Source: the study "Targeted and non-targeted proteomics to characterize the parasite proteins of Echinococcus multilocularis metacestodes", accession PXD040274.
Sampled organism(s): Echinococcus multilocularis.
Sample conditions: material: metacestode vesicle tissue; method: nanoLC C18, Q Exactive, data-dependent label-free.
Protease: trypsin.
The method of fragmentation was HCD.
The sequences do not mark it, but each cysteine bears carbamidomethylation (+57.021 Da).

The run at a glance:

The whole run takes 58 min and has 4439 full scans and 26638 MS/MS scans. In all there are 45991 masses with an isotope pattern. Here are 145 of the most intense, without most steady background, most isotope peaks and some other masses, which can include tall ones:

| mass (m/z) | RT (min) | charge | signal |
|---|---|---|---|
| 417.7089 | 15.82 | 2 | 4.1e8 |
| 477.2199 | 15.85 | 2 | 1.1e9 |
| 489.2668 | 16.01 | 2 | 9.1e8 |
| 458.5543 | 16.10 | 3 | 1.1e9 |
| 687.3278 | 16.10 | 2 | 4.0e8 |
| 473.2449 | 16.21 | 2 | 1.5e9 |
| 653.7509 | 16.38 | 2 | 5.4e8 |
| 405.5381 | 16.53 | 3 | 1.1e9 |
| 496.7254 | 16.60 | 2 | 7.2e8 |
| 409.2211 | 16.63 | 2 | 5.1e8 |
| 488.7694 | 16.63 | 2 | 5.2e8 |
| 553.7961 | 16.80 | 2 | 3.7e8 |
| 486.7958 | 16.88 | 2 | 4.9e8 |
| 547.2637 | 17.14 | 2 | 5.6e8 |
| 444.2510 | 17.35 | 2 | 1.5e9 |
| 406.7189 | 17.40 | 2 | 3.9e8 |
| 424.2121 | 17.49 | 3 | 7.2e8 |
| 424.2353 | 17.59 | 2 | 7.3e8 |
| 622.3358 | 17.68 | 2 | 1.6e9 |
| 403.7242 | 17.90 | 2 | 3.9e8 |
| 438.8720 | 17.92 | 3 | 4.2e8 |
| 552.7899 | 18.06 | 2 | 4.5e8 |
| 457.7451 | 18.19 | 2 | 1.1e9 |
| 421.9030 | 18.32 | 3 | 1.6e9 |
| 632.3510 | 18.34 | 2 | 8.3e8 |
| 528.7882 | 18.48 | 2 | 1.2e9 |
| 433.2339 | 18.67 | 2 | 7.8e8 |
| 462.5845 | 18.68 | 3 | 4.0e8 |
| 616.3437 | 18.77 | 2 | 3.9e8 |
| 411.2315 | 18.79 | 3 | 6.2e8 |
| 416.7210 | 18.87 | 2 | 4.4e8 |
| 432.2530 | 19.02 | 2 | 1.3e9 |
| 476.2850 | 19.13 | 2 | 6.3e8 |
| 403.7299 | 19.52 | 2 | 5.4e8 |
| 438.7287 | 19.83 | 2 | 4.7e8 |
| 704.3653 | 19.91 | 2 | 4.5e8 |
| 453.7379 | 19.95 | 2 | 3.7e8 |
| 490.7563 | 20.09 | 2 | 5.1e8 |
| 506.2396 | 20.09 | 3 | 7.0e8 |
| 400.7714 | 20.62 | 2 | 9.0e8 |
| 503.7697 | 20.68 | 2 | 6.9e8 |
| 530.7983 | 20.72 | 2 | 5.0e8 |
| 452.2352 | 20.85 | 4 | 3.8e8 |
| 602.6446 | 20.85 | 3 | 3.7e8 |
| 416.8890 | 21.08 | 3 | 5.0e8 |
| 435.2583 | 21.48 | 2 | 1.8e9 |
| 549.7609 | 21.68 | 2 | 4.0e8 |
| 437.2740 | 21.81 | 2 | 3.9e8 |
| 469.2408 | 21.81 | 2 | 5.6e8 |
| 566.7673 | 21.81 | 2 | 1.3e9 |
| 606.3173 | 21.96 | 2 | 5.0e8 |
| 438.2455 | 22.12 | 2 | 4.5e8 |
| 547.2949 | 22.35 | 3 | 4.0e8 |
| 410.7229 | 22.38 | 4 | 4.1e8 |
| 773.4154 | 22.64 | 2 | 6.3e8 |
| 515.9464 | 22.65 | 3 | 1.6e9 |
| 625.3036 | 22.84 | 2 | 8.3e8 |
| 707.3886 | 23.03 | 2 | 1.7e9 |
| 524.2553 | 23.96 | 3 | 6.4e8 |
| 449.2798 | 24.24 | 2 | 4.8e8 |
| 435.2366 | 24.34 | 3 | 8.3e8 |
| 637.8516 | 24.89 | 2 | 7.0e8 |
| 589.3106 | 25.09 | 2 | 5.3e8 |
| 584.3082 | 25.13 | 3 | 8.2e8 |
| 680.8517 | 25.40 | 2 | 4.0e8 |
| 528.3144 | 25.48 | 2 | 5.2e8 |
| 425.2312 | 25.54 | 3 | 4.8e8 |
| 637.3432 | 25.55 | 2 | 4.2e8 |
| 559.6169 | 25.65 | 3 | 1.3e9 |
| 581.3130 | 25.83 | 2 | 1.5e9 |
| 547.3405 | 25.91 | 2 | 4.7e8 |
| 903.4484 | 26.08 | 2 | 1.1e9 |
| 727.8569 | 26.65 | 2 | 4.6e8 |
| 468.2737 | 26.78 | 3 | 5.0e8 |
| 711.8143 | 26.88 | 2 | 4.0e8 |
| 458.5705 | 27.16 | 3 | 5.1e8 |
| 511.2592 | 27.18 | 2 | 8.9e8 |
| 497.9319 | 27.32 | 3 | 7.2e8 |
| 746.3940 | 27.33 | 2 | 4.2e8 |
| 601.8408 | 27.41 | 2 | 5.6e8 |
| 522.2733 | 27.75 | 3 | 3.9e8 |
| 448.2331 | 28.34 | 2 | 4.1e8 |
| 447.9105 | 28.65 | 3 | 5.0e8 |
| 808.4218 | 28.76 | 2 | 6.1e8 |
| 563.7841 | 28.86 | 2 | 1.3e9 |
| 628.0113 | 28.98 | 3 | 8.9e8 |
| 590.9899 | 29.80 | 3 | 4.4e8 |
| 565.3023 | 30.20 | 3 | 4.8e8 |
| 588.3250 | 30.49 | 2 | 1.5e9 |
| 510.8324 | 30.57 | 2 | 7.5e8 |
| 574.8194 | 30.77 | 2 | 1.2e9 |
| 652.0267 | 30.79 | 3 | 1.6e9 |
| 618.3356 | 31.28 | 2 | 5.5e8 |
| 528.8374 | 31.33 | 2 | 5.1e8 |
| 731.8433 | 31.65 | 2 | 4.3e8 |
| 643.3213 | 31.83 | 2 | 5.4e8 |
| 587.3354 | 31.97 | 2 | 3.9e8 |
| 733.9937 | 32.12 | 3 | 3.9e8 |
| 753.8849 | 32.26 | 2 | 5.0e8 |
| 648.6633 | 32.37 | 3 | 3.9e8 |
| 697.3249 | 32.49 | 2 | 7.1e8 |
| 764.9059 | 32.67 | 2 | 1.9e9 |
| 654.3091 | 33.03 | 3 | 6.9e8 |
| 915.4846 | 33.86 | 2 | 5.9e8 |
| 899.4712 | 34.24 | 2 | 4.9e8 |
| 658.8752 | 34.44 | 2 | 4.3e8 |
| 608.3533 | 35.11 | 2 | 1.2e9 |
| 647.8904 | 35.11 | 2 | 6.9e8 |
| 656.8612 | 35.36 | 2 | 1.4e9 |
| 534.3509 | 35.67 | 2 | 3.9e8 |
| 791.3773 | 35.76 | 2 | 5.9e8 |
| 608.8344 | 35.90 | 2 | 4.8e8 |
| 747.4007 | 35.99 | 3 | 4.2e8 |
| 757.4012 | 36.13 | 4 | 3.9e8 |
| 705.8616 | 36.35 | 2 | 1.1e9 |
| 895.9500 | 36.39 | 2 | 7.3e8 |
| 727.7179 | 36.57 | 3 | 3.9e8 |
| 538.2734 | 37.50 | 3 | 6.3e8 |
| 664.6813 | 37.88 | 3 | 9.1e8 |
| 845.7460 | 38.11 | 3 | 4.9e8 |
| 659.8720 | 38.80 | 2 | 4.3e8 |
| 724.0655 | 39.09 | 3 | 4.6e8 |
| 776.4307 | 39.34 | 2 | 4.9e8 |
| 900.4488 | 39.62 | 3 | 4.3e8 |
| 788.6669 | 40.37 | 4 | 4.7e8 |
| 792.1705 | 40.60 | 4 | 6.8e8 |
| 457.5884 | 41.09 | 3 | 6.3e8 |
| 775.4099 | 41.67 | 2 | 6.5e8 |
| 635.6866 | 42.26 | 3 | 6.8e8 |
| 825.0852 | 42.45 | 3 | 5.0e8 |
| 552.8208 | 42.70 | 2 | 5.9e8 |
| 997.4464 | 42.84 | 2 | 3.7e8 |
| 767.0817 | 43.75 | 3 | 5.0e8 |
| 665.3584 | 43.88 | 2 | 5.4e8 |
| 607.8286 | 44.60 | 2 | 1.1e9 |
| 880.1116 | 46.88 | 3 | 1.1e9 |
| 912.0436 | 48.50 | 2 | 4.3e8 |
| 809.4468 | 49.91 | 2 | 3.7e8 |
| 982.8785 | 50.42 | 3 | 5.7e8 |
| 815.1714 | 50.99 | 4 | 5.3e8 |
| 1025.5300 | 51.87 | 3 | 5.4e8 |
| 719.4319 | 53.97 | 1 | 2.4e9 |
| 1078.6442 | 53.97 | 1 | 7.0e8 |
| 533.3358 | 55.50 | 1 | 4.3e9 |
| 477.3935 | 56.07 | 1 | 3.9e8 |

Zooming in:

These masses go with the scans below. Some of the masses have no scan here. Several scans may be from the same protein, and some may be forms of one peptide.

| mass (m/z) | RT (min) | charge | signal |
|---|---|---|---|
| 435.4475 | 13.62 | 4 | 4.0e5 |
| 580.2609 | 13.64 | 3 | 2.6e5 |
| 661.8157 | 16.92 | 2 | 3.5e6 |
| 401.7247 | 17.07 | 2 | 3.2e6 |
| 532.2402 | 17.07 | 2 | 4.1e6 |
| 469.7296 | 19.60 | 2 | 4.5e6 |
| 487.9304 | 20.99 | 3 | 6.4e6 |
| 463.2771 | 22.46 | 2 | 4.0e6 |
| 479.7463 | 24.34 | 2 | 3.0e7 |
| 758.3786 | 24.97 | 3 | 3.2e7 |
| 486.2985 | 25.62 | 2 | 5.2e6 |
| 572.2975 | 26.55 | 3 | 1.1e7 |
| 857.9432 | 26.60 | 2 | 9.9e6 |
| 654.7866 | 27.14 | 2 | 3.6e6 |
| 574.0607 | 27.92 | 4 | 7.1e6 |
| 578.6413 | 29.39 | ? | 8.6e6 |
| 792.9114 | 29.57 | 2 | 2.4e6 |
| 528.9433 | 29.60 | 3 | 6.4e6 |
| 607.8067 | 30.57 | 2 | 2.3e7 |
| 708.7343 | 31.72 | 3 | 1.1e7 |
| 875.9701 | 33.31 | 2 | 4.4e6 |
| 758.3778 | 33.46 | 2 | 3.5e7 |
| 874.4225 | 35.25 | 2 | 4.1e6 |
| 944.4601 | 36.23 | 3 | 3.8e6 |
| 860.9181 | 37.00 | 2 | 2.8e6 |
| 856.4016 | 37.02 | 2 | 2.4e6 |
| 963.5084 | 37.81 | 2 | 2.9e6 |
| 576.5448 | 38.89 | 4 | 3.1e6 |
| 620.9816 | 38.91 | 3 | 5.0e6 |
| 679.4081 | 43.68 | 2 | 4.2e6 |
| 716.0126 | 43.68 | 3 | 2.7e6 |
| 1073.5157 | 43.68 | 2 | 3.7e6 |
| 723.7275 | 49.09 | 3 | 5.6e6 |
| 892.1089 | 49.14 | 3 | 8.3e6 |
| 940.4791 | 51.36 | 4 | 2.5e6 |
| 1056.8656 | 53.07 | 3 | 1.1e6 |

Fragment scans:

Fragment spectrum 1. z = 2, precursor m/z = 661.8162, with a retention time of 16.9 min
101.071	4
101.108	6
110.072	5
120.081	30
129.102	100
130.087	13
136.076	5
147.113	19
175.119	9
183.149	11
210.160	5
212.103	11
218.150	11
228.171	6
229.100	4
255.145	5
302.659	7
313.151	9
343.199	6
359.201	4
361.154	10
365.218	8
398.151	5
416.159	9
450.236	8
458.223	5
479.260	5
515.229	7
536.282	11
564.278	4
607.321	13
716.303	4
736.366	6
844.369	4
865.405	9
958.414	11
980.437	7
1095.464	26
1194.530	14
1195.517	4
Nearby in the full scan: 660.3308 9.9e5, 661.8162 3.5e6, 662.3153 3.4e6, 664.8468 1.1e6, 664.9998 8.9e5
Proposed sequence: KVDDEEAGNFAK
Match probability: 99%
From: Tar DNA binding protein (EmuJ_000472500, A0A068Y5Q1)
Peak labels: y1-H2O 129.102, imm F 120.081, y10 1095.464, y1 147.113, y11 1194.530, y6 607.321, y1-NH3 130.087, y2 218.150, y5 536.282, b9 958.414, y8 865.405, y3 365.218, y9 980.437, b3 343.199, a1 101.108, b2 228.171, y7 736.366, b4 458.223, b2-H2O 210.160, y4 479.260, b6 716.303, b8 844.369

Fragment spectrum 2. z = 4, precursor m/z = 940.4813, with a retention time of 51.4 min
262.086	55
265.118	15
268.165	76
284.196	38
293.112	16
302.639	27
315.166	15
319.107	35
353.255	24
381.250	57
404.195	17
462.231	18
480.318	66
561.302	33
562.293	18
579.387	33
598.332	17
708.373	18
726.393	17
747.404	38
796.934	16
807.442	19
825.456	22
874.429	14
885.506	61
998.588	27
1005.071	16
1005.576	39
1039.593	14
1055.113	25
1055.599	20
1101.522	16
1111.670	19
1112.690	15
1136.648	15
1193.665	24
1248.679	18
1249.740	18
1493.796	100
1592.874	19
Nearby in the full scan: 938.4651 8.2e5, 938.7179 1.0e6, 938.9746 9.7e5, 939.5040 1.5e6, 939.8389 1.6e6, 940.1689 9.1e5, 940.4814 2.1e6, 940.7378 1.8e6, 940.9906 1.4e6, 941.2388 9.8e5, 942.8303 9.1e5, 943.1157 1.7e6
Proposed sequence: FVSQVFVDGDTEQ(+0.98)AYPVAIVVPEVETLVQHINSK
Match probability: 55%
Alternative assignments: FVSQVFVDGDTEQAYPVAIVVPEVETLVQHINSK at M+1 - 35%
The 1 Da shift has two readings: isotope or deamidation.
From: long-chain-fatty-acid--CoA ligase (EmuJ_000078800, A0A087VXW2)
Peak labels (top candidate): y13 1493.796, int. PVA 268.165, int. PVAIV 480.318, int. PVAI 381.250, y13++ 747.404, int. VAI 284.196, b5 561.302, int. PVAIVV 579.387, y7 825.456, y14 1592.874, b7 807.442, b6 708.373, b4 462.231, y5 598.332, y6 726.393, y14++ 796.934, int. VSQ 315.166, y9 1039.593

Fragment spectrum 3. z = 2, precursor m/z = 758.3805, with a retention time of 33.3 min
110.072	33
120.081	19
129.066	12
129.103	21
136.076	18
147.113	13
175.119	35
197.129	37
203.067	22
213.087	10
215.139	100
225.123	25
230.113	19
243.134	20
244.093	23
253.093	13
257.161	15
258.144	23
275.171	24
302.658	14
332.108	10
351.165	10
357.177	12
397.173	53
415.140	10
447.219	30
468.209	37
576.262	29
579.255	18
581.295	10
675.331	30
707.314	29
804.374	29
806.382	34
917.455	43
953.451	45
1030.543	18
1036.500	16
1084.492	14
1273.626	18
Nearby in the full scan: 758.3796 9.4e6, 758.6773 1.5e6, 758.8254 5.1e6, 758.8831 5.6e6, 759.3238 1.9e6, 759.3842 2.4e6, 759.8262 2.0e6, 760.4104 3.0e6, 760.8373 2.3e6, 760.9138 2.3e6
Proposed sequence: EIGDALLEVEGDQK
Match probability: 99%
From: Oxalate:formate antiporter (A0A068YAB0)
Peak labels: a2 215.139, b4-H2O 397.173, y8 917.455, b5-H2O 468.209, y4 447.219, y6 675.331, y7 804.374, y5 576.262, b2-H2O 225.123, y2 275.171, y2-NH3 258.144, int. DQ 244.093, y1-H2O 129.103, b2 243.134, y9 1030.543, y12 1273.626, y2-H2O 257.161, y1 147.113, int. IGDA 357.177, b6-H2O 581.295

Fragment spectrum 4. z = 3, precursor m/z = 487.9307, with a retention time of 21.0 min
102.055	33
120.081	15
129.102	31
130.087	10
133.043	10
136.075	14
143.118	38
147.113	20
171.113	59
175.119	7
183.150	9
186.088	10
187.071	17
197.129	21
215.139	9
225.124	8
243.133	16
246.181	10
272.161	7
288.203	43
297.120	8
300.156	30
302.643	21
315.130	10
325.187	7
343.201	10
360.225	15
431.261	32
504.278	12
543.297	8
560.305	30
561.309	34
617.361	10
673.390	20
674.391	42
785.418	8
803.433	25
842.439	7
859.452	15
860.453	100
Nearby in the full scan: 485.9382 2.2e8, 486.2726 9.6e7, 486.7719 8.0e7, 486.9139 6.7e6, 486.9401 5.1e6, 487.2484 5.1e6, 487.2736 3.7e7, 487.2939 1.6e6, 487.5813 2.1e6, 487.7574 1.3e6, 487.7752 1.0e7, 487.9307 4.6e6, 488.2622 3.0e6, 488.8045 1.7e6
Proposed sequence: KKIDEACITDIR
Match probability: 90%
From: Cytochrome c oxidase subunit Vb:COX4 (A0A068Y3C5)
Peak labels: y2 288.203, imm E 102.055, b2++ 129.102, y4 504.278, b6++ 343.201, imm C(cam) 133.043, y5 617.361, y1 175.119

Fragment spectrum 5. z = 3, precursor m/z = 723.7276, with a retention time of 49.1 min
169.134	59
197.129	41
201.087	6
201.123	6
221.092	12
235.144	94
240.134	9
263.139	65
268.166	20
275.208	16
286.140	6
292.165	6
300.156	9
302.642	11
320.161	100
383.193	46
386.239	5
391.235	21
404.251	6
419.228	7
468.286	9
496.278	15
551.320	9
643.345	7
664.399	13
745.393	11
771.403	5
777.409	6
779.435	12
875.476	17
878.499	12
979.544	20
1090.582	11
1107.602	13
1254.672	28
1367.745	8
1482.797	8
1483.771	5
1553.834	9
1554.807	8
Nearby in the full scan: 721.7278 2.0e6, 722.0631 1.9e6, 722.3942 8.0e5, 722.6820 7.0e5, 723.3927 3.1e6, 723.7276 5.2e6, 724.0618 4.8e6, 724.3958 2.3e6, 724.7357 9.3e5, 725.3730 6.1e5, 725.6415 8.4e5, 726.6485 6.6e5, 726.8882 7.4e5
Proposed sequence: VYGVPVADLFQTVDLFEKK at M+1
Match probability: 99%
From: Myophilin (A0A068Y2V7)
Peak labels: b3 320.161, a2 235.144, b2 263.139, int. VP-CO 169.134, int. PVAD 383.193, int. VP 197.129, y10 1254.672, a4 391.235, y8 979.544, int. PVA 268.166, y15++ 875.476, y2 275.208, int. PVADL 496.278, y9 1107.602, y5 664.399, y6 779.435, int. YG 221.092, y7 878.499, y9-NH3 1090.582, y13 1553.834, int. ADL 300.156, y4 551.320, y12 1482.797, y11 1367.745, b4 419.228, int. PVADLF 643.345, a3 292.165, y13++ 777.409, int. TV 201.123, int. VAD 286.140, y3 404.251, y3-H2O 386.239

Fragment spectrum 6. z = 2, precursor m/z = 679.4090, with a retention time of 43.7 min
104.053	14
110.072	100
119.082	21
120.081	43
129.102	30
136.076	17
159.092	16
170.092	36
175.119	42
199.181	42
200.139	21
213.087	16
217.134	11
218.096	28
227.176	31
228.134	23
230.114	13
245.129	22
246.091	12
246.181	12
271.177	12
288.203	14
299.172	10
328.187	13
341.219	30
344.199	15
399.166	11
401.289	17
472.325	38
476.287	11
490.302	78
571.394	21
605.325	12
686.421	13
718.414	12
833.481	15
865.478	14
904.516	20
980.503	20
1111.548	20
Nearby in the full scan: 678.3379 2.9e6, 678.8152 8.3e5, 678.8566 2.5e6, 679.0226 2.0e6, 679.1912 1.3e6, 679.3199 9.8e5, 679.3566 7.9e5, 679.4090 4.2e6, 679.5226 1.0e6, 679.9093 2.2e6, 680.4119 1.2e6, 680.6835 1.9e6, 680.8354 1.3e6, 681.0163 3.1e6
Proposed sequence: LLNLAETIPFVK
Match probability: 99%
From: long-chain-fatty-acid--CoA ligase (EmuJ_000078800, A0A087VXW2)
Peak labels: y4 490.302, imm F 120.081, a2 199.181, b2 227.176, b3 341.219, y1-H2O 129.102, y8 904.516, y7 833.481, int. PFV 344.199, y6-H2O 686.421, y2 246.181, int. NLA 299.172

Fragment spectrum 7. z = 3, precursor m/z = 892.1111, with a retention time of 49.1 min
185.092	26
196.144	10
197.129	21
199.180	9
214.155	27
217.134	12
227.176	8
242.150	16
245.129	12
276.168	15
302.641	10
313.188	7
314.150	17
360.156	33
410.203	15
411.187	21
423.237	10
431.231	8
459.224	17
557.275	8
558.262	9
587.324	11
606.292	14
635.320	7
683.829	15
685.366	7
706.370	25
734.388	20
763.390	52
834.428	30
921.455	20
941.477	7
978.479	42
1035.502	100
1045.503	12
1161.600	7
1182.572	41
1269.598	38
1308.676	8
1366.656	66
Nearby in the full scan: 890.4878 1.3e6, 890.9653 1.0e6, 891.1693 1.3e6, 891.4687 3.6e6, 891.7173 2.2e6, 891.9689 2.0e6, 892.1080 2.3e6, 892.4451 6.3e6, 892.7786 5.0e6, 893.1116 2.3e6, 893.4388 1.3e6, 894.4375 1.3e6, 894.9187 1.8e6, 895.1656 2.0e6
Proposed sequence: QLADFKPFDVFPSFGGSAGPWFTR
Match probability: 99%
From: Major egg antigen (EmuJ_000236500, A0A087W1Z7)
Peak labels: y10 1035.502, y13 1366.656, y6 763.390, y9 978.479, y11 1182.572, y12 1269.598, int. PFD 360.156, y7 834.428, a2 214.155, int. PS 185.092, y5 706.370, b4-NH3 411.187, y8 921.455, int. PFDV 459.224, b2 242.150, b4-H2O 410.203, y13++ 683.829, y2 276.168, int. PFDVF 606.292, b9-NH3 1045.503, int. PF 245.129, int. PF-CO 217.134, y3 423.237, b5-NH3 558.262, int. VFPS 431.231, b11 1308.676, b5-H2O 557.275, b10 1161.600, b3 313.188, b6-H2O 685.366

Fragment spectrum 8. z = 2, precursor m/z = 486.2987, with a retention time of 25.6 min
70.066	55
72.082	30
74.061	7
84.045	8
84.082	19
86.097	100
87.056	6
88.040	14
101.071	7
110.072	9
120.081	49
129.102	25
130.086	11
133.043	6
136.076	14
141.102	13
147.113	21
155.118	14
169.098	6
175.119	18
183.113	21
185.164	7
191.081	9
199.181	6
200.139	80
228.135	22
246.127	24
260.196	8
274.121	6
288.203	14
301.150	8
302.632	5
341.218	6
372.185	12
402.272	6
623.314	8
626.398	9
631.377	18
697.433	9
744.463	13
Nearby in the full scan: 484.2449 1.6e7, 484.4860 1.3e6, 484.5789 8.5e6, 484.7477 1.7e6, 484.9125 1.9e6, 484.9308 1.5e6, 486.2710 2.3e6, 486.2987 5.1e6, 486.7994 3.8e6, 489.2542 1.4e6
Proposed sequence: NLITQAAIK
Match probability: 99%
From: AP 2 complex subunit mu 1 (EmuJ_000440900, A0A068Y255)
Peak labels: imm L/I 86.097, a2 200.139, y1-H2O 129.102, b2 228.135, y1 147.113, imm K-NH3 84.082, y6 631.377, y7 744.463, y1-NH3 130.086, imm Q-NH3 84.045, y2 260.196, int. TQA 301.150, imm Q 101.071, imm T 74.061, y4 402.272, b3 341.218, a1 87.056

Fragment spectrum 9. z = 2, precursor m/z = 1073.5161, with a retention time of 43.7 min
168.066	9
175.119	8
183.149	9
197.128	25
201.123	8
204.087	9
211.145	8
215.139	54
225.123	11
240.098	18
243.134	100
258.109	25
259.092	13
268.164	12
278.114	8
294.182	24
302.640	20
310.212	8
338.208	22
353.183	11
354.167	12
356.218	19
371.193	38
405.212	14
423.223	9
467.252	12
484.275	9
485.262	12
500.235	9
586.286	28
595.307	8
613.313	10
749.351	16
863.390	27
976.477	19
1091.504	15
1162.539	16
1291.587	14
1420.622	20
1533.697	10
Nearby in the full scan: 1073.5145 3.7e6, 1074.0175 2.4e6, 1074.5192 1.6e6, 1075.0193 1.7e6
Proposed sequence: ELLEQIEEADINYYEFK
Match probability: 99%
From: Cytochrome c oxidase subunit Vb:COX4 (A0A068Y3C5)
Peak labels: b2 243.134, a2 215.139, int. LEQ 371.193, y4 586.286, y6 863.390, int. EQ 258.109, y2 294.182, b3-H2O 338.208, y11 1420.622, y7 976.477, b3 356.218, int. EQ-H2O 240.098, y9 1162.539, y5 749.351, y8 1091.504, y10 1291.587, y3-H2O 405.212, int. EE 259.092, b4-H2O 467.252, b4 485.262, int. LEQ-H2O 353.183, b2-H2O 225.123, b5 613.313, y12 1533.697, y3 423.223, int. EQIE 500.235, int. LLEQ 484.275, b5-H2O 595.307, int. NY 278.114

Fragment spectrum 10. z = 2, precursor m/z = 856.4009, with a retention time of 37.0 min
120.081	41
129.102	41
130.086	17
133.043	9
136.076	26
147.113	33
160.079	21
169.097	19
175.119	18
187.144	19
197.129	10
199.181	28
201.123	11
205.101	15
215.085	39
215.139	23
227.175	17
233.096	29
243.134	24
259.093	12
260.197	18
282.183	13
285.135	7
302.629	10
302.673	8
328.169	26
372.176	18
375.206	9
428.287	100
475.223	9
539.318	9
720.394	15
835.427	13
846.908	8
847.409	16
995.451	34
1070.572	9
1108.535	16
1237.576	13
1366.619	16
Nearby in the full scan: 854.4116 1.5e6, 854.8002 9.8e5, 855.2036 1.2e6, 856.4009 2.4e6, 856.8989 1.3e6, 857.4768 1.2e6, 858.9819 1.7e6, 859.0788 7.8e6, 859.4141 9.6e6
Proposed sequence: MTIEELCDYEPAIK
Match probability: 99%
From: long-chain-fatty-acid--CoA ligase (EmuJ_000078800, A0A087VXW2)
Peak labels: y4 428.287, y1-H2O 129.102, b2-H2O 215.085, y8 995.451, y1 147.113, b2 233.096, imm Y 136.076, b3-H2O 328.169, int. IE 243.134, int. TI 215.139, int. PA 169.097, int. TI-CO 187.144, int. IEE 372.176, y2 260.197, y1-NH3 130.086, y9 1108.535, y11 1366.619, a2 205.101, y6 720.394, int. PAI 282.183, y10 1237.576, y7 835.427, int. EE 259.093, int. TI-H2O 197.129, imm C(cam) 133.043, b4 475.223, y5-H2O 539.318

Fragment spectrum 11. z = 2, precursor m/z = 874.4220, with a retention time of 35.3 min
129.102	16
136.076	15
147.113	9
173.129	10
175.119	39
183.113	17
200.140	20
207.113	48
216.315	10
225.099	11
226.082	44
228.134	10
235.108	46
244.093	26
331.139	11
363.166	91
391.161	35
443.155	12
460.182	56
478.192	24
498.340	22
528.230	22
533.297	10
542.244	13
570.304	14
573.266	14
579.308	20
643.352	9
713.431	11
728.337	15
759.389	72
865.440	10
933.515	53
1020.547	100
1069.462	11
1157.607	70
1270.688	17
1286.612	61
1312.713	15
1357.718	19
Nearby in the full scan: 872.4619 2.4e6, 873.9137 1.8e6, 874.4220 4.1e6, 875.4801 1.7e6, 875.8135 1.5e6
Proposed sequence: SFQVPSDIDPESLDAK
Match probability: 90%
From: Major egg antigen (EmuJ_000236500, A0A087W1Z7)
Peak labels: b3 363.166, y7 759.389, y12 1286.612, a2 207.113, b2 235.108, int. PSDID 528.230, y2-H2O 200.140, y1-H2O 129.102, int. PESLD 542.244, y5 533.297, y1 147.113

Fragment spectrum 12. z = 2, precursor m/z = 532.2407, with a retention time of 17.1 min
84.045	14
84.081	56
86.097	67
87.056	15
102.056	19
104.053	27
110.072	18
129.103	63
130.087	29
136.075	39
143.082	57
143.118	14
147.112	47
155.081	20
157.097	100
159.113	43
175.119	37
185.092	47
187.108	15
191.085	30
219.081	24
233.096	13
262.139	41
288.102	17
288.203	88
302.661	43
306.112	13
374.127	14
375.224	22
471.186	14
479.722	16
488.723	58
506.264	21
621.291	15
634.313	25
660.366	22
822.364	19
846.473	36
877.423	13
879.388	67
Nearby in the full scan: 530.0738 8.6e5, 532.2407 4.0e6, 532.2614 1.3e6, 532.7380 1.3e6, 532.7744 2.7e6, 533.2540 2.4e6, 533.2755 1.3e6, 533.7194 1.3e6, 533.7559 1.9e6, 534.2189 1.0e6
Proposed sequence: SPGSNDMLDK
Match probability: 99%
From: Cytochrome c oxidase subunit Vb:COX4 (A0A068Y3C5)
Peak labels: a2 157.097, imm L/I 86.097, y8 879.388, y1-H2O 129.103, y9++ 488.723, imm K-NH3 84.081, y1 147.112, b2 185.092, y2 262.139, y1-NH3 130.087, imm M 104.053, y3 375.224, y4 506.264, int. PG 155.081, y7 822.364, y9-H2O++ 479.722, y5 621.291, imm N 87.056, int. PGSND 471.186, int. GSND 374.127

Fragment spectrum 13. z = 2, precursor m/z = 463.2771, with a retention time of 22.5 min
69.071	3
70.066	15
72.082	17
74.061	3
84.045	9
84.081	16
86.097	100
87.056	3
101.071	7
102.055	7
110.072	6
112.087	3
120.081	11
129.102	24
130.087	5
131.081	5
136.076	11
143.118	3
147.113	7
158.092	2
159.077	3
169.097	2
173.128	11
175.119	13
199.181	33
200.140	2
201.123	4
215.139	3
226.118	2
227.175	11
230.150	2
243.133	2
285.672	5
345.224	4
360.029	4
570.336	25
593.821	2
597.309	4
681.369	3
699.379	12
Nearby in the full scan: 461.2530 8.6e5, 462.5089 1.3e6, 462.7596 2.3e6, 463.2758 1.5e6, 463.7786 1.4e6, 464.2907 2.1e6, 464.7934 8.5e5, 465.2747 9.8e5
Proposed sequence: unidentified

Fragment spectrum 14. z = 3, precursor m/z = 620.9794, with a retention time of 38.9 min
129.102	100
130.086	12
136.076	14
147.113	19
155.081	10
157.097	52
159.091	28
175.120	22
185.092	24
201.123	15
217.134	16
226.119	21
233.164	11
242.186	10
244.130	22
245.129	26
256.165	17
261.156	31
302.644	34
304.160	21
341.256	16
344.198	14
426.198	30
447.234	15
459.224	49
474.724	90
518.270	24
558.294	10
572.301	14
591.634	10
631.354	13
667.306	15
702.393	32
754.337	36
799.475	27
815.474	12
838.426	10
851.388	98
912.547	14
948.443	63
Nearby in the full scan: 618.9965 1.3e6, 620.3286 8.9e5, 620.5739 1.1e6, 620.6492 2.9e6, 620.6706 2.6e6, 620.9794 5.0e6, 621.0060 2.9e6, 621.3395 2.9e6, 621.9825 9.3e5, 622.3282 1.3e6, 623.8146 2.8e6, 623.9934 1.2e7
Proposed sequence: SPGSNDMLDKLAIAWNK at M+1
Match probability: 80%
Alternative assignments: SPGSN(+0.98)DMLDKLAIAWNK - 10%
The 1 Da shift has two readings: isotope or deamidation.
From: Cytochrome c oxidase subunit Vb:COX4 (A0A068Y3C5)
Peak labels (top candidate): y1-H2O 129.102, a2 157.097, y6 702.393, y2 261.156, imm W 159.091, b2 185.092, y4 518.270, y2-NH3 244.130, y1 147.113, int. AIA 256.165, y3 447.234, y5 631.354, y1-NH3 130.086, y7 815.474, y15++ 838.426, y16+++ 591.634

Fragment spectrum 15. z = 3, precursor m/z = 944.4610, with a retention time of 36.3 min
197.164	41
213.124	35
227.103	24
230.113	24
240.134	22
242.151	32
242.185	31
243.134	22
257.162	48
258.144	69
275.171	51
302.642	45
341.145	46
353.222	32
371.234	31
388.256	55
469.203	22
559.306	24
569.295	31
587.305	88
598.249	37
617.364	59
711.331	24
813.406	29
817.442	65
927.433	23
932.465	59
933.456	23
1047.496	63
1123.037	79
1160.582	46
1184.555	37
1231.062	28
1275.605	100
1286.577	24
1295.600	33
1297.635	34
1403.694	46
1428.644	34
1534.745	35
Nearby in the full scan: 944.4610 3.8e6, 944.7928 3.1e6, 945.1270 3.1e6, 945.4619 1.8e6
Proposed sequence: KIESEPENQELMKDLDDAETQLQK
Match probability: 99%
From: Cytochrome c oxidase subunit Vb:COX4 (A0A068Y3C5)
Peak labels: y11 1275.605, b5 587.305, y19++ 1123.037, y2-NH3 258.144, y7 817.442, y9 1047.496, y5 617.364, y8 932.465, y3 388.256, y2 275.171, y2-H2O 257.162, int. PEN 341.145, y12 1403.694, y10 1160.582, int. PENQE 598.249, b10 1184.555, y13 1534.745, b12 1428.644, b11 1297.635, y22++ 1295.600, b3-H2O 353.222, int. QL 242.151, b3 371.234, b5-H2O 569.295, b2 242.185, b7 813.406, y21++ 1231.062, int. EP 227.103, int. TQ 230.113, int. PENQEL 711.331, a5 559.306, y22-H2O++ 1286.577, b8 927.433, int. IE 243.134, int. PENQ 469.203

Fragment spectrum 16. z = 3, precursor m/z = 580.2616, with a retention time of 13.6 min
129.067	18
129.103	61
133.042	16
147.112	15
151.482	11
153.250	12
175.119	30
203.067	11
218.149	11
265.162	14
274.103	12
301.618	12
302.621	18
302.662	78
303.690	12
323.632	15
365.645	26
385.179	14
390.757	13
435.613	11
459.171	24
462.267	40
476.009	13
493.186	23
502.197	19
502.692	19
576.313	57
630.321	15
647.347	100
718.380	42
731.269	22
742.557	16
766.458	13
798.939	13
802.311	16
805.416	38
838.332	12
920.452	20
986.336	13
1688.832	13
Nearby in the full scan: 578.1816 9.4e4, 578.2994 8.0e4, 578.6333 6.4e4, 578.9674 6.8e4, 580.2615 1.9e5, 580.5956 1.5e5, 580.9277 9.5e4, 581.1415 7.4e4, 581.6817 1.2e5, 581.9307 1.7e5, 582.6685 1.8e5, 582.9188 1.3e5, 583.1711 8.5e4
Proposed sequence: QHHCGAGADSAANSSLR
Match probability: 90%
From: Ankyrin: unc (EmuJ_001107000, A0A068YJ55)
Peak labels: y6 647.347, y5 576.313, y7 718.380, y4 462.267, y8 805.416, y1 175.119, b7-H2O++ 365.645, b9-NH3++ 459.171, b7-NH3 731.269, y9 920.452, b10-H2O++ 502.197, b10-NH3++ 502.692, int. GA 129.067, b8-NH3 802.311, imm C(cam) 133.042, y6-NH3 630.321, b3-H2O 385.179, int. ADS 274.103, b5-H2O++ 301.618, int. DS 203.067

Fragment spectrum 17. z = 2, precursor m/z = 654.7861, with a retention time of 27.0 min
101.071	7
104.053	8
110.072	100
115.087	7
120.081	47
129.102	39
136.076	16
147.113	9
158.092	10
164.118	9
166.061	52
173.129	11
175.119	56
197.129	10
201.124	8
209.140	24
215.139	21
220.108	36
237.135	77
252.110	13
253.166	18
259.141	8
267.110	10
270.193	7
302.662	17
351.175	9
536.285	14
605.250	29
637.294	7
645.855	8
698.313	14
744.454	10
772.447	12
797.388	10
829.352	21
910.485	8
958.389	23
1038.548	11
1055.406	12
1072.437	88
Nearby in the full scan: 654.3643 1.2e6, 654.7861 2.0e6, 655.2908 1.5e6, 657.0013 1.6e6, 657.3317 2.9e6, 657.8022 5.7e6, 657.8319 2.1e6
Proposed sequence: VHNEMMNFMR
Match probability: 99%
From: Major egg antigen (EmuJ_000236500, A0A087W1Z7)
Peak labels: imm H 110.072, y8 1072.437, b2 237.135, y1 175.119, imm F 120.081, y9++ 605.250, a2 209.140, y7 958.389, y6 829.352, y5 698.313, int. HN 252.110, y8-NH3 1055.406, y1-NH3 158.092, b3 351.175, imm M 104.053

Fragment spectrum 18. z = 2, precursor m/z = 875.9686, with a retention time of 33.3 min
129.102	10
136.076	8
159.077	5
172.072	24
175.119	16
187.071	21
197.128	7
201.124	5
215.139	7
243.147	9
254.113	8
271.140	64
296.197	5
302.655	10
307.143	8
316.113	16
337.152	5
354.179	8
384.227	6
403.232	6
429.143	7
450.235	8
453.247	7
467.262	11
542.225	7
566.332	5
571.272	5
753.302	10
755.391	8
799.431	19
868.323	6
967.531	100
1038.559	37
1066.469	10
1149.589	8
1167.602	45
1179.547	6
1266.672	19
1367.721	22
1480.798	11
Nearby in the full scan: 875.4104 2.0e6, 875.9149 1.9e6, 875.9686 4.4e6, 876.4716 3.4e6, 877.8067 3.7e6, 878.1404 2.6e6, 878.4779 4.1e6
Proposed sequence: NGVLTVEAPAPGIEVER
Match probability: 99%
From: Major egg antigen (EmuJ_000236500, A0A087W1Z7)
Peak labels: y9 967.531, b3 271.140, y11 1167.602, y10 1038.559, b2 172.072, y13 1367.721, y12 1266.672, y7 799.431, y1 175.119, b5-H2O 467.262, y14 1480.798, a3 243.147, y11-H2O 1149.589, b3-NH3 254.113, int. LT 215.139, int. LT-H2O 197.128, b4 384.227, y3 403.232, b6-H2O 566.332, int. TV 201.124

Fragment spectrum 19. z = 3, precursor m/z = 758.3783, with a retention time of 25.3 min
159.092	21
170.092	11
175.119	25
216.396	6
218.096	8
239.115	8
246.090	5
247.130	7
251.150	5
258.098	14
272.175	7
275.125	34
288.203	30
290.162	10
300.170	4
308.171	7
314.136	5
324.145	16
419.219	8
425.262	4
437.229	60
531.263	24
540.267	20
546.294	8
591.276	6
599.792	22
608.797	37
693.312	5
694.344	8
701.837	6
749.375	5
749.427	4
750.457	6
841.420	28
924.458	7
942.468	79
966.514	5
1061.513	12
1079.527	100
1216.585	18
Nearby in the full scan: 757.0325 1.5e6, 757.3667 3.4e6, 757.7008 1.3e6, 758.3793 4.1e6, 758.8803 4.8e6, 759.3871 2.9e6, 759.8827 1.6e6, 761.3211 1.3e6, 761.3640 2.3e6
Proposed sequence: no confident match

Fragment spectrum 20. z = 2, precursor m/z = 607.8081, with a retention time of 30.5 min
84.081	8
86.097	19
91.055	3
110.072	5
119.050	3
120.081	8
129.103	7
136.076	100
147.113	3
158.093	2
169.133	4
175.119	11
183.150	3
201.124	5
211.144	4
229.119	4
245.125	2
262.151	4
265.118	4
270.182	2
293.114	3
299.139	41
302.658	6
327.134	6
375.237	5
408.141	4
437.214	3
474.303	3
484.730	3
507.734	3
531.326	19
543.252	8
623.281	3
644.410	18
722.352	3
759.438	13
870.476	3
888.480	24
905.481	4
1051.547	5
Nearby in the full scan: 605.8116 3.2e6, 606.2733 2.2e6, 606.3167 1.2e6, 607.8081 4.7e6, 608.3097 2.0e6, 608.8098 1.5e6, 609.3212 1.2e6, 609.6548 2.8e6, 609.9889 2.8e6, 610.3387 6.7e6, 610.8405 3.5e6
Proposed sequence: YYEDLGVLSR
Match probability: 99%
From: Oxalate:formate antiporter (A0A068YAB0)
Peak labels: imm Y 136.076, a2 299.139, y8 888.480, y5 531.326, imm L/I 86.097, y6 644.410, y7 759.438, y1 175.119, b2 327.134, y9 1051.547, int. LS 201.124, y3 375.237, y2 262.151, int. DL 229.119, int. YE-CO 265.118, int. YED 408.141, y8-H2O 870.476, int. YE 293.114, y4 474.303, y1-NH3 158.093, int. LGV 270.182, y2-NH3 245.125

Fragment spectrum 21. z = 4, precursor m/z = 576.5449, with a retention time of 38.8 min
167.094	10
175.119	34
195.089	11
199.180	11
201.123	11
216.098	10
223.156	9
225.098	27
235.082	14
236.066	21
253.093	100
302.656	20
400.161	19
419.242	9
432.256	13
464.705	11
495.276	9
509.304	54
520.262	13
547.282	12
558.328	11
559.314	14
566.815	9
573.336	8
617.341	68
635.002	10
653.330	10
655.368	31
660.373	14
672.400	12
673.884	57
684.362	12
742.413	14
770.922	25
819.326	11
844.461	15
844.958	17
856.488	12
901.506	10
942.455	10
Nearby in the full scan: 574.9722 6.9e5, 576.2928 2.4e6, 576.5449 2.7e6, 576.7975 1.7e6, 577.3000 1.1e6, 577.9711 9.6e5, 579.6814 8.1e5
Proposed sequence: DHFSQFGHITDVFVPRPFR at M+1
Match probability: 99%
From: Tar DNA binding protein (EmuJ_000472500, A0A068Y5Q1)
Peak labels: b2 253.093, y10++ 617.341, y11++ 673.884, y8++ 509.304, y1 175.119, y5-NH3 655.368, a2 225.098, y13++ 770.922, b3 400.161, y14++ M+1 844.958, y14++ 844.461, b2-H2O 235.082, y12++ 742.413, y5 672.400, int. GH 195.089, int. SQ 216.098, y16+++ 635.002, y7-NH3 901.506, b16++ 942.455, int. GH-CO 167.094, y3 419.242, y12+++ 495.276, y9++ 566.815

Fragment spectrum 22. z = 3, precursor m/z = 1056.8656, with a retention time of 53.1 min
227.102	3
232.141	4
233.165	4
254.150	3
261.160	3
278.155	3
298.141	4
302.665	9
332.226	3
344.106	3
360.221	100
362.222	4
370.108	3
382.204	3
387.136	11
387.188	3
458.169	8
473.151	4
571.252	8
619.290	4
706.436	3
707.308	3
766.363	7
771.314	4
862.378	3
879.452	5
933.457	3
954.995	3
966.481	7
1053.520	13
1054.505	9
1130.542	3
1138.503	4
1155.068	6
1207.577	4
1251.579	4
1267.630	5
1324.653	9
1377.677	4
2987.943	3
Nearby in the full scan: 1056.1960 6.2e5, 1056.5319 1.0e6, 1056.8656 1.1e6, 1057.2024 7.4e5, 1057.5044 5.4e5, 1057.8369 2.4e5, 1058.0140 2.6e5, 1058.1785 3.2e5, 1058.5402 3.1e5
Proposed sequence: IFGNEYLADDIYLTTIGTLSSLFNCLGR at M+2
Match probability: 90%
From: Oxalate:formate antiporter (A0A068YAB0)
Peak labels: y9 1053.520, y12 1324.653, y6 766.363, y8 966.481, y7 879.452, y11 1267.630, y2 232.141, b10 1138.503, b11 1251.579, y5 619.290, a2 233.165, b6-NH3 707.308, b2 261.160

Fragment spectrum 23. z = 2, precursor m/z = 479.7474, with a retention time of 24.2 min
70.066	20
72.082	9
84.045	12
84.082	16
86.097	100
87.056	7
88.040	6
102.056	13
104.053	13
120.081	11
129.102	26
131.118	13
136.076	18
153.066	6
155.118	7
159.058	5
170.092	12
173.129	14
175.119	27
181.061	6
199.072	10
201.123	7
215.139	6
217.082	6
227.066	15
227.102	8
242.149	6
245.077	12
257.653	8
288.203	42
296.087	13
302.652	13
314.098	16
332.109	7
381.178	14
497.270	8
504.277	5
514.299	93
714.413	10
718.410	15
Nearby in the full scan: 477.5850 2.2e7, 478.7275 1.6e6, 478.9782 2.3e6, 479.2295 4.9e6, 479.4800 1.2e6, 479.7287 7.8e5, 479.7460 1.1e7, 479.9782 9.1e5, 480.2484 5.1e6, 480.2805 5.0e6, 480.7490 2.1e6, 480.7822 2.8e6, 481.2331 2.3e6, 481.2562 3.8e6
Proposed sequence: EDSIPELR
Match probability: 99%
From: Oxalate:formate antiporter (A0A068YAB0)
Peak labels: imm L/I 86.097, y4 514.299, y2 288.203, y1 175.119, imm P 70.066, b3-H2O 314.098, b2-H2O 227.066, int. SI-CO 173.129, a1 102.056, imm E-H2O 84.045, b2 245.077, y6 714.413, int. PE 227.102, y4++ 257.653, y4-NH3 497.270, b3 332.109, int. SI 201.123, imm D 88.040, a2 217.082

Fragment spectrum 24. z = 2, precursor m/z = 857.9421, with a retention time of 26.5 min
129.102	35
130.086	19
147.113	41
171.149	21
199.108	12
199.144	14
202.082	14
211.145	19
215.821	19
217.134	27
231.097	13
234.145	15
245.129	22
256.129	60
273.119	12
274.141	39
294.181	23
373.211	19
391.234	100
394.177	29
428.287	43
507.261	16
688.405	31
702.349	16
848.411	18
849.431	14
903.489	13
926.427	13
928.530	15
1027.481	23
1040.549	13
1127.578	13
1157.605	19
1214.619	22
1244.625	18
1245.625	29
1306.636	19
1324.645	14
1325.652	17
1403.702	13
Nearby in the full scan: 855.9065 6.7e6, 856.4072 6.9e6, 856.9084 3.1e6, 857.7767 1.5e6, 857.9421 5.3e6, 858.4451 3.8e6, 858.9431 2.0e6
Proposed sequence: IPTPNNTSGVQVICSK
Match probability: 90%
From: AP 2 complex subunit mu 1 (EmuJ_000440900, A0A068Y255)
Peak labels: b4-H2O 391.234, y1 147.113, y1-H2O 129.102, y3 394.177, b3-H2O 294.181, y1-NH3 130.086, b2 211.145, y12 1306.636, y4 507.261, y13++ 702.349, y2 234.145, precursor-NH3++ 849.431, y13 1403.702

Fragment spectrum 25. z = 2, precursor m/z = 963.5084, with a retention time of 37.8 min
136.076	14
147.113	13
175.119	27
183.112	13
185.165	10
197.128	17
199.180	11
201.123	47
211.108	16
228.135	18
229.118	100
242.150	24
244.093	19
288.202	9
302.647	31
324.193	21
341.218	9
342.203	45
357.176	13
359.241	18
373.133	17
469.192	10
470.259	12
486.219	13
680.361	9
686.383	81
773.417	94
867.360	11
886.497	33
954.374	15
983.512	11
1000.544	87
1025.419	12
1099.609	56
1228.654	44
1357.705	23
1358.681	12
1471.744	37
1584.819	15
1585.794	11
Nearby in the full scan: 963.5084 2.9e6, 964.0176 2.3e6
Proposed sequence: EVILNEEVNLSPTEALR
Match probability: 90%
From: Oxalate:formate antiporter (A0A068YAB0)
Peak labels: b2 229.118, y7 773.417, y9 1000.544, y6 686.383, y10 1099.609, a2 201.123, b3 342.203, y11 1228.654, y13 1471.744, y8 886.497, y1 175.119, y12 1357.705, b3-H2O 324.193, int. NE 244.093, y3 359.241, int. LN 228.135, int. NEE 373.133, b2-H2O 211.108, y14 1584.819, int. LNE 357.176, int. LNEE 486.219, int. ILNE 470.259, y9-NH3 983.512, b6-H2O 680.361, int. ILN 341.218, y2 288.202

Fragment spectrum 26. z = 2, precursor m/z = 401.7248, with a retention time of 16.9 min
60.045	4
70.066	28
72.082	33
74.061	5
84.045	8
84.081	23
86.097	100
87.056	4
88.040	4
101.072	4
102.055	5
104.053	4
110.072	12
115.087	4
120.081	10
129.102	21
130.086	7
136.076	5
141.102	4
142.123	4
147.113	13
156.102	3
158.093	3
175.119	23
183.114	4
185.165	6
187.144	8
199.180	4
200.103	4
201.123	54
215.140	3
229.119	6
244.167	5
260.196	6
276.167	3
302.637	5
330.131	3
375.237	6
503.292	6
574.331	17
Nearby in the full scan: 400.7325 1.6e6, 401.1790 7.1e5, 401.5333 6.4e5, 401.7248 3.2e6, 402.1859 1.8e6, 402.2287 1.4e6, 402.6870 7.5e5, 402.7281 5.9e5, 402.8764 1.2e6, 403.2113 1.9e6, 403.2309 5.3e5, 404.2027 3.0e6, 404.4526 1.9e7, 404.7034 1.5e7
Proposed sequence: DIAQVTR
Match probability: 98%
From: Myophilin (A0A068Y2V7)
Peak labels: imm L/I 86.097, a2 201.123, imm V 72.082, y1 175.119, y5 574.331, imm Q-NH3 84.045, b2 229.119, y3 375.237, y4 503.292, imm T 74.061, int. AQ 200.103, a1 88.040, imm Q 101.072, y1-NH3 158.093, y2 276.167

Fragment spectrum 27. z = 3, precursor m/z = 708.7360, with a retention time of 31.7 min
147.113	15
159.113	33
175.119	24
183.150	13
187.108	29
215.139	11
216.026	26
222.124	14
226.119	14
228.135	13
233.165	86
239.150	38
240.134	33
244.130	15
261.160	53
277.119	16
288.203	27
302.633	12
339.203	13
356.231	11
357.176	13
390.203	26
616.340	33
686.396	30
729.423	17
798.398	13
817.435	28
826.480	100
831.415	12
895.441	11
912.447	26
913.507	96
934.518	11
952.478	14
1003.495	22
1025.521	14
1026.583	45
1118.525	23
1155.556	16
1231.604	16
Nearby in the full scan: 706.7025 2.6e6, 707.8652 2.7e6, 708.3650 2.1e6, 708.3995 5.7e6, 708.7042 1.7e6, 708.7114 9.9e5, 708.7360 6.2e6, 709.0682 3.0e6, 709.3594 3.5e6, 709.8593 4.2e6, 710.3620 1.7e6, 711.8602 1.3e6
Proposed sequence: unassigned

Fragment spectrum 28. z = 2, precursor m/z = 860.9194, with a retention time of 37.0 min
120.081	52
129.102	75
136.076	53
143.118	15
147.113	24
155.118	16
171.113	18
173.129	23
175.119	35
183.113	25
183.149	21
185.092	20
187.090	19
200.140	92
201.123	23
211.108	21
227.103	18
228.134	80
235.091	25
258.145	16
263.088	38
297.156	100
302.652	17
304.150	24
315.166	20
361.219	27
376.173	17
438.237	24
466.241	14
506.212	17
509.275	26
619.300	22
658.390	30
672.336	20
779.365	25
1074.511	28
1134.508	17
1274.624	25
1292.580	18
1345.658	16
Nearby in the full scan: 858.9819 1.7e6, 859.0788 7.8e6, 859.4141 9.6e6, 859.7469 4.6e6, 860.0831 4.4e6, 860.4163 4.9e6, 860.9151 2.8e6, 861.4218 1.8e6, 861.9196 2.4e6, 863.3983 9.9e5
Proposed sequence: MMLASLNNNILNCGR
Match probability: 99%
From: long-chain-fatty-acid--CoA ligase (EmuJ_000078800, A0A087VXW2)
Peak labels: b2 263.088, y1 175.119, y9 1074.511, a2 235.091, y11 1274.624, y5 619.300, y4 506.212, b3 376.173, y12 1345.658

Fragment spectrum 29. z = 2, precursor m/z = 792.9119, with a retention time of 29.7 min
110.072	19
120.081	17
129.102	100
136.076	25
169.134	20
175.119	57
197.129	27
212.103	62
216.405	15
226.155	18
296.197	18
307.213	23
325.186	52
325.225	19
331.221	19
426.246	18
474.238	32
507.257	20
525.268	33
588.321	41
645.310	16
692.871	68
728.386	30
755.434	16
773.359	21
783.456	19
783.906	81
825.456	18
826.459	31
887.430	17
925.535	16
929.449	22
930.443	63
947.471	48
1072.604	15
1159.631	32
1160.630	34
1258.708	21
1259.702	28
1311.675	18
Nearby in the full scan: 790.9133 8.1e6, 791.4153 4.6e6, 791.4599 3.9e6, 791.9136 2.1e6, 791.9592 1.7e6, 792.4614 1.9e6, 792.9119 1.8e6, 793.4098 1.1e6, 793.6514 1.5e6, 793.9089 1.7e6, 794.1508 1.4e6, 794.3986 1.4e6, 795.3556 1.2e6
Proposed sequence: EAPNLIPFDQERR
Match probability: 99%
From: Cytochrome c oxidase subunit Vb:COX4 (A0A068Y3C5)
Peak labels: precursor-H2O++ 783.906, y11++ 692.871, y7-NH3 930.443, int. PN 212.103, y1 175.119, int. PNL 325.186, y7 947.471, y4 588.321, b5 525.268, y7++ 474.238, y12++ 728.386, int. PFDQER 773.359, b5-H2O 507.257, y2 331.221, imm F 120.081

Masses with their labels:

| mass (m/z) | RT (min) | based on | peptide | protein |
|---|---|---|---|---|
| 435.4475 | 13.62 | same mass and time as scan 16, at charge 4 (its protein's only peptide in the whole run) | QHHCGAGADSAANSSLR | Ankyrin: unc (A0A068YJ55) (rests on one peptide) |
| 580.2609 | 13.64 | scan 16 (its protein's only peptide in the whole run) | QHHCGAGADSAANSSLR | Ankyrin: unc (A0A068YJ55) (rests on one peptide) |
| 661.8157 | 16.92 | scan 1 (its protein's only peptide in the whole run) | KVDDEEAGNFAK | Tar DNA binding protein (A0A068Y5Q1) (rests on one peptide) |
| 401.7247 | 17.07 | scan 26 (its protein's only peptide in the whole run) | DIAQVTR | Myophilin (A0A068Y2V7) (rests on one peptide) |
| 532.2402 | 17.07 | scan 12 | SPGSNDMLDK | Cytochrome c oxidase subunit Vb:COX4 (A0A068Y3C5) |
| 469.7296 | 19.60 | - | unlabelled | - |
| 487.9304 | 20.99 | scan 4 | KKIDEACITDIR | Cytochrome c oxidase subunit Vb:COX4 (A0A068Y3C5) |
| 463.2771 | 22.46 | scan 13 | unlabelled | - |
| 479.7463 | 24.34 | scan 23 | EDSIPELR | Oxalate:formate antiporter (A0A068YAB0) |
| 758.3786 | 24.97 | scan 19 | unlabelled | - |
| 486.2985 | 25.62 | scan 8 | NLITQAAIK | AP 2 complex subunit mu 1 (A0A068Y255) |
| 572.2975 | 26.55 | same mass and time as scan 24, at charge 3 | IPTPNNTSGVQVICSK | AP 2 complex subunit mu 1 (A0A068Y255) |
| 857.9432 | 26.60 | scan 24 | IPTPNNTSGVQVICSK | AP 2 complex subunit mu 1 (A0A068Y255) |
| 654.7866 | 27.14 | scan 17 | VHNEMMNFMR | Major egg antigen (A0A087W1Z7) |
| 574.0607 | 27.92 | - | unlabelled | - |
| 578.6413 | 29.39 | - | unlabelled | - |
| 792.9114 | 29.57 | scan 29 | EAPNLIPFDQERR | Cytochrome c oxidase subunit Vb:COX4 (A0A068Y3C5) |
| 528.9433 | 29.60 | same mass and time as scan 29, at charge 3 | EAPNLIPFDQERR | Cytochrome c oxidase subunit Vb:COX4 (A0A068Y3C5) |
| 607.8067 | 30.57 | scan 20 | YYEDLGVLSR | Oxalate:formate antiporter (A0A068YAB0) |
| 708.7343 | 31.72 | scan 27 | unlabelled | - |
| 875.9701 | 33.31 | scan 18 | NGVLTVEAPAPGIEVER | Major egg antigen (A0A087W1Z7) |
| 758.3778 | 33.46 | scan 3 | EIGDALLEVEGDQK | Oxalate:formate antiporter (A0A068YAB0) |
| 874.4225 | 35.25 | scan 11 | SFQVPSDIDPESLDAK | Major egg antigen (A0A087W1Z7) |
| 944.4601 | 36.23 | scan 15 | KIESEPENQELMKDLDDAETQLQK | Cytochrome c oxidase subunit Vb:COX4 (A0A068Y3C5) |
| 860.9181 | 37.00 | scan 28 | MMLASLNNNILNCGR | long-chain-fatty-acid--CoA ligase (A0A087VXW2) |
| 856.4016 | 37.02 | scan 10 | MTIEELCDYEPAIK | long-chain-fatty-acid--CoA ligase (A0A087VXW2) |
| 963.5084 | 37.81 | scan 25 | EVILNEEVNLSPTEALR | Oxalate:formate antiporter (A0A068YAB0) |
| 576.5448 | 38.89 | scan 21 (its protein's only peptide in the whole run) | DHFSQFGHITDVFVPRPFR at M+1 | Tar DNA binding protein (A0A068Y5Q1) (rests on one peptide) |
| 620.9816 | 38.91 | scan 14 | SPGSNDMLDKLAIAWNK at M+1 (uncertain) | Cytochrome c oxidase subunit Vb:COX4 (A0A068Y3C5) |
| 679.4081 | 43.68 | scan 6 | LLNLAETIPFVK | long-chain-fatty-acid--CoA ligase (A0A087VXW2) |
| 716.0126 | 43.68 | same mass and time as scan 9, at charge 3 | ELLEQIEEADINYYEFK | Cytochrome c oxidase subunit Vb:COX4 (A0A068Y3C5) |
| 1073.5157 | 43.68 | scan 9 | ELLEQIEEADINYYEFK | Cytochrome c oxidase subunit Vb:COX4 (A0A068Y3C5) |
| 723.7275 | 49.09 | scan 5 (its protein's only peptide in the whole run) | VYGVPVADLFQTVDLFEKK at M+1 | Myophilin (A0A068Y2V7) (rests on one peptide) |
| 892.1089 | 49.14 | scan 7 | QLADFKPFDVFPSFGGSAGPWFTR | Major egg antigen (A0A087W1Z7) |
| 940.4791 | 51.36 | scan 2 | FVSQVFVDGDTEQ(+0.98)AYPVAIVVPEVETLVQHINSK (uncertain) | long-chain-fatty-acid--CoA ligase (A0A087VXW2) |
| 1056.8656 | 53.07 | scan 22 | IFGNEYLADDIYLTTIGTLSSLFNCLGR at M+2 | Oxalate:formate antiporter (A0A068YAB0) |

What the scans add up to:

- Scans 1 and 21: 2 peptides of Tar DNA binding protein (EmuJ_000472500, A0A068Y5Q1). These scans cover residues 85-96 and 211-229 of its 426 residues.
- Scans 2, 6, 10 and 28: 4 peptides of long-chain-fatty-acid--CoA ligase (EmuJ_000078800, A0A087VXW2). These scans cover residues 212-223, 294-308, 585-618 and 674-687 of its 754 residues.
- Scans 3, 20, 22, 23 and 25: 5 peptides of Oxalate:formate antiporter (A0A068YAB0). These scans cover residues 179-188, 219-226, 230-260 and 287-314 of its 463 residues.
- Scans 4, 9, 12, 14, 15 and 29: 6 peptides of Cytochrome c oxidase subunit Vb:COX4 (A0A068Y3C5). These scans cover residues 83-99, 109-121, 171-194, 206-222 and 232-243 of its 243 residues.
- Scans 5 and 26: 2 peptides of Myophilin (A0A068Y2V7). These scans cover residues 119-144 of its 245 residues.
- Scans 7, 11, 17 and 18: 4 peptides of Major egg antigen (EmuJ_000236500, A0A087W1Z7). These scans cover residues 51-74, 82-91, 186-202 and 290-305 of its 318 residues.
- Scans 8 and 24: 2 peptides of AP 2 complex subunit mu 1 (EmuJ_000440900, A0A068Y255). These scans cover residues 131-139 and 327-342 of its 439 residues.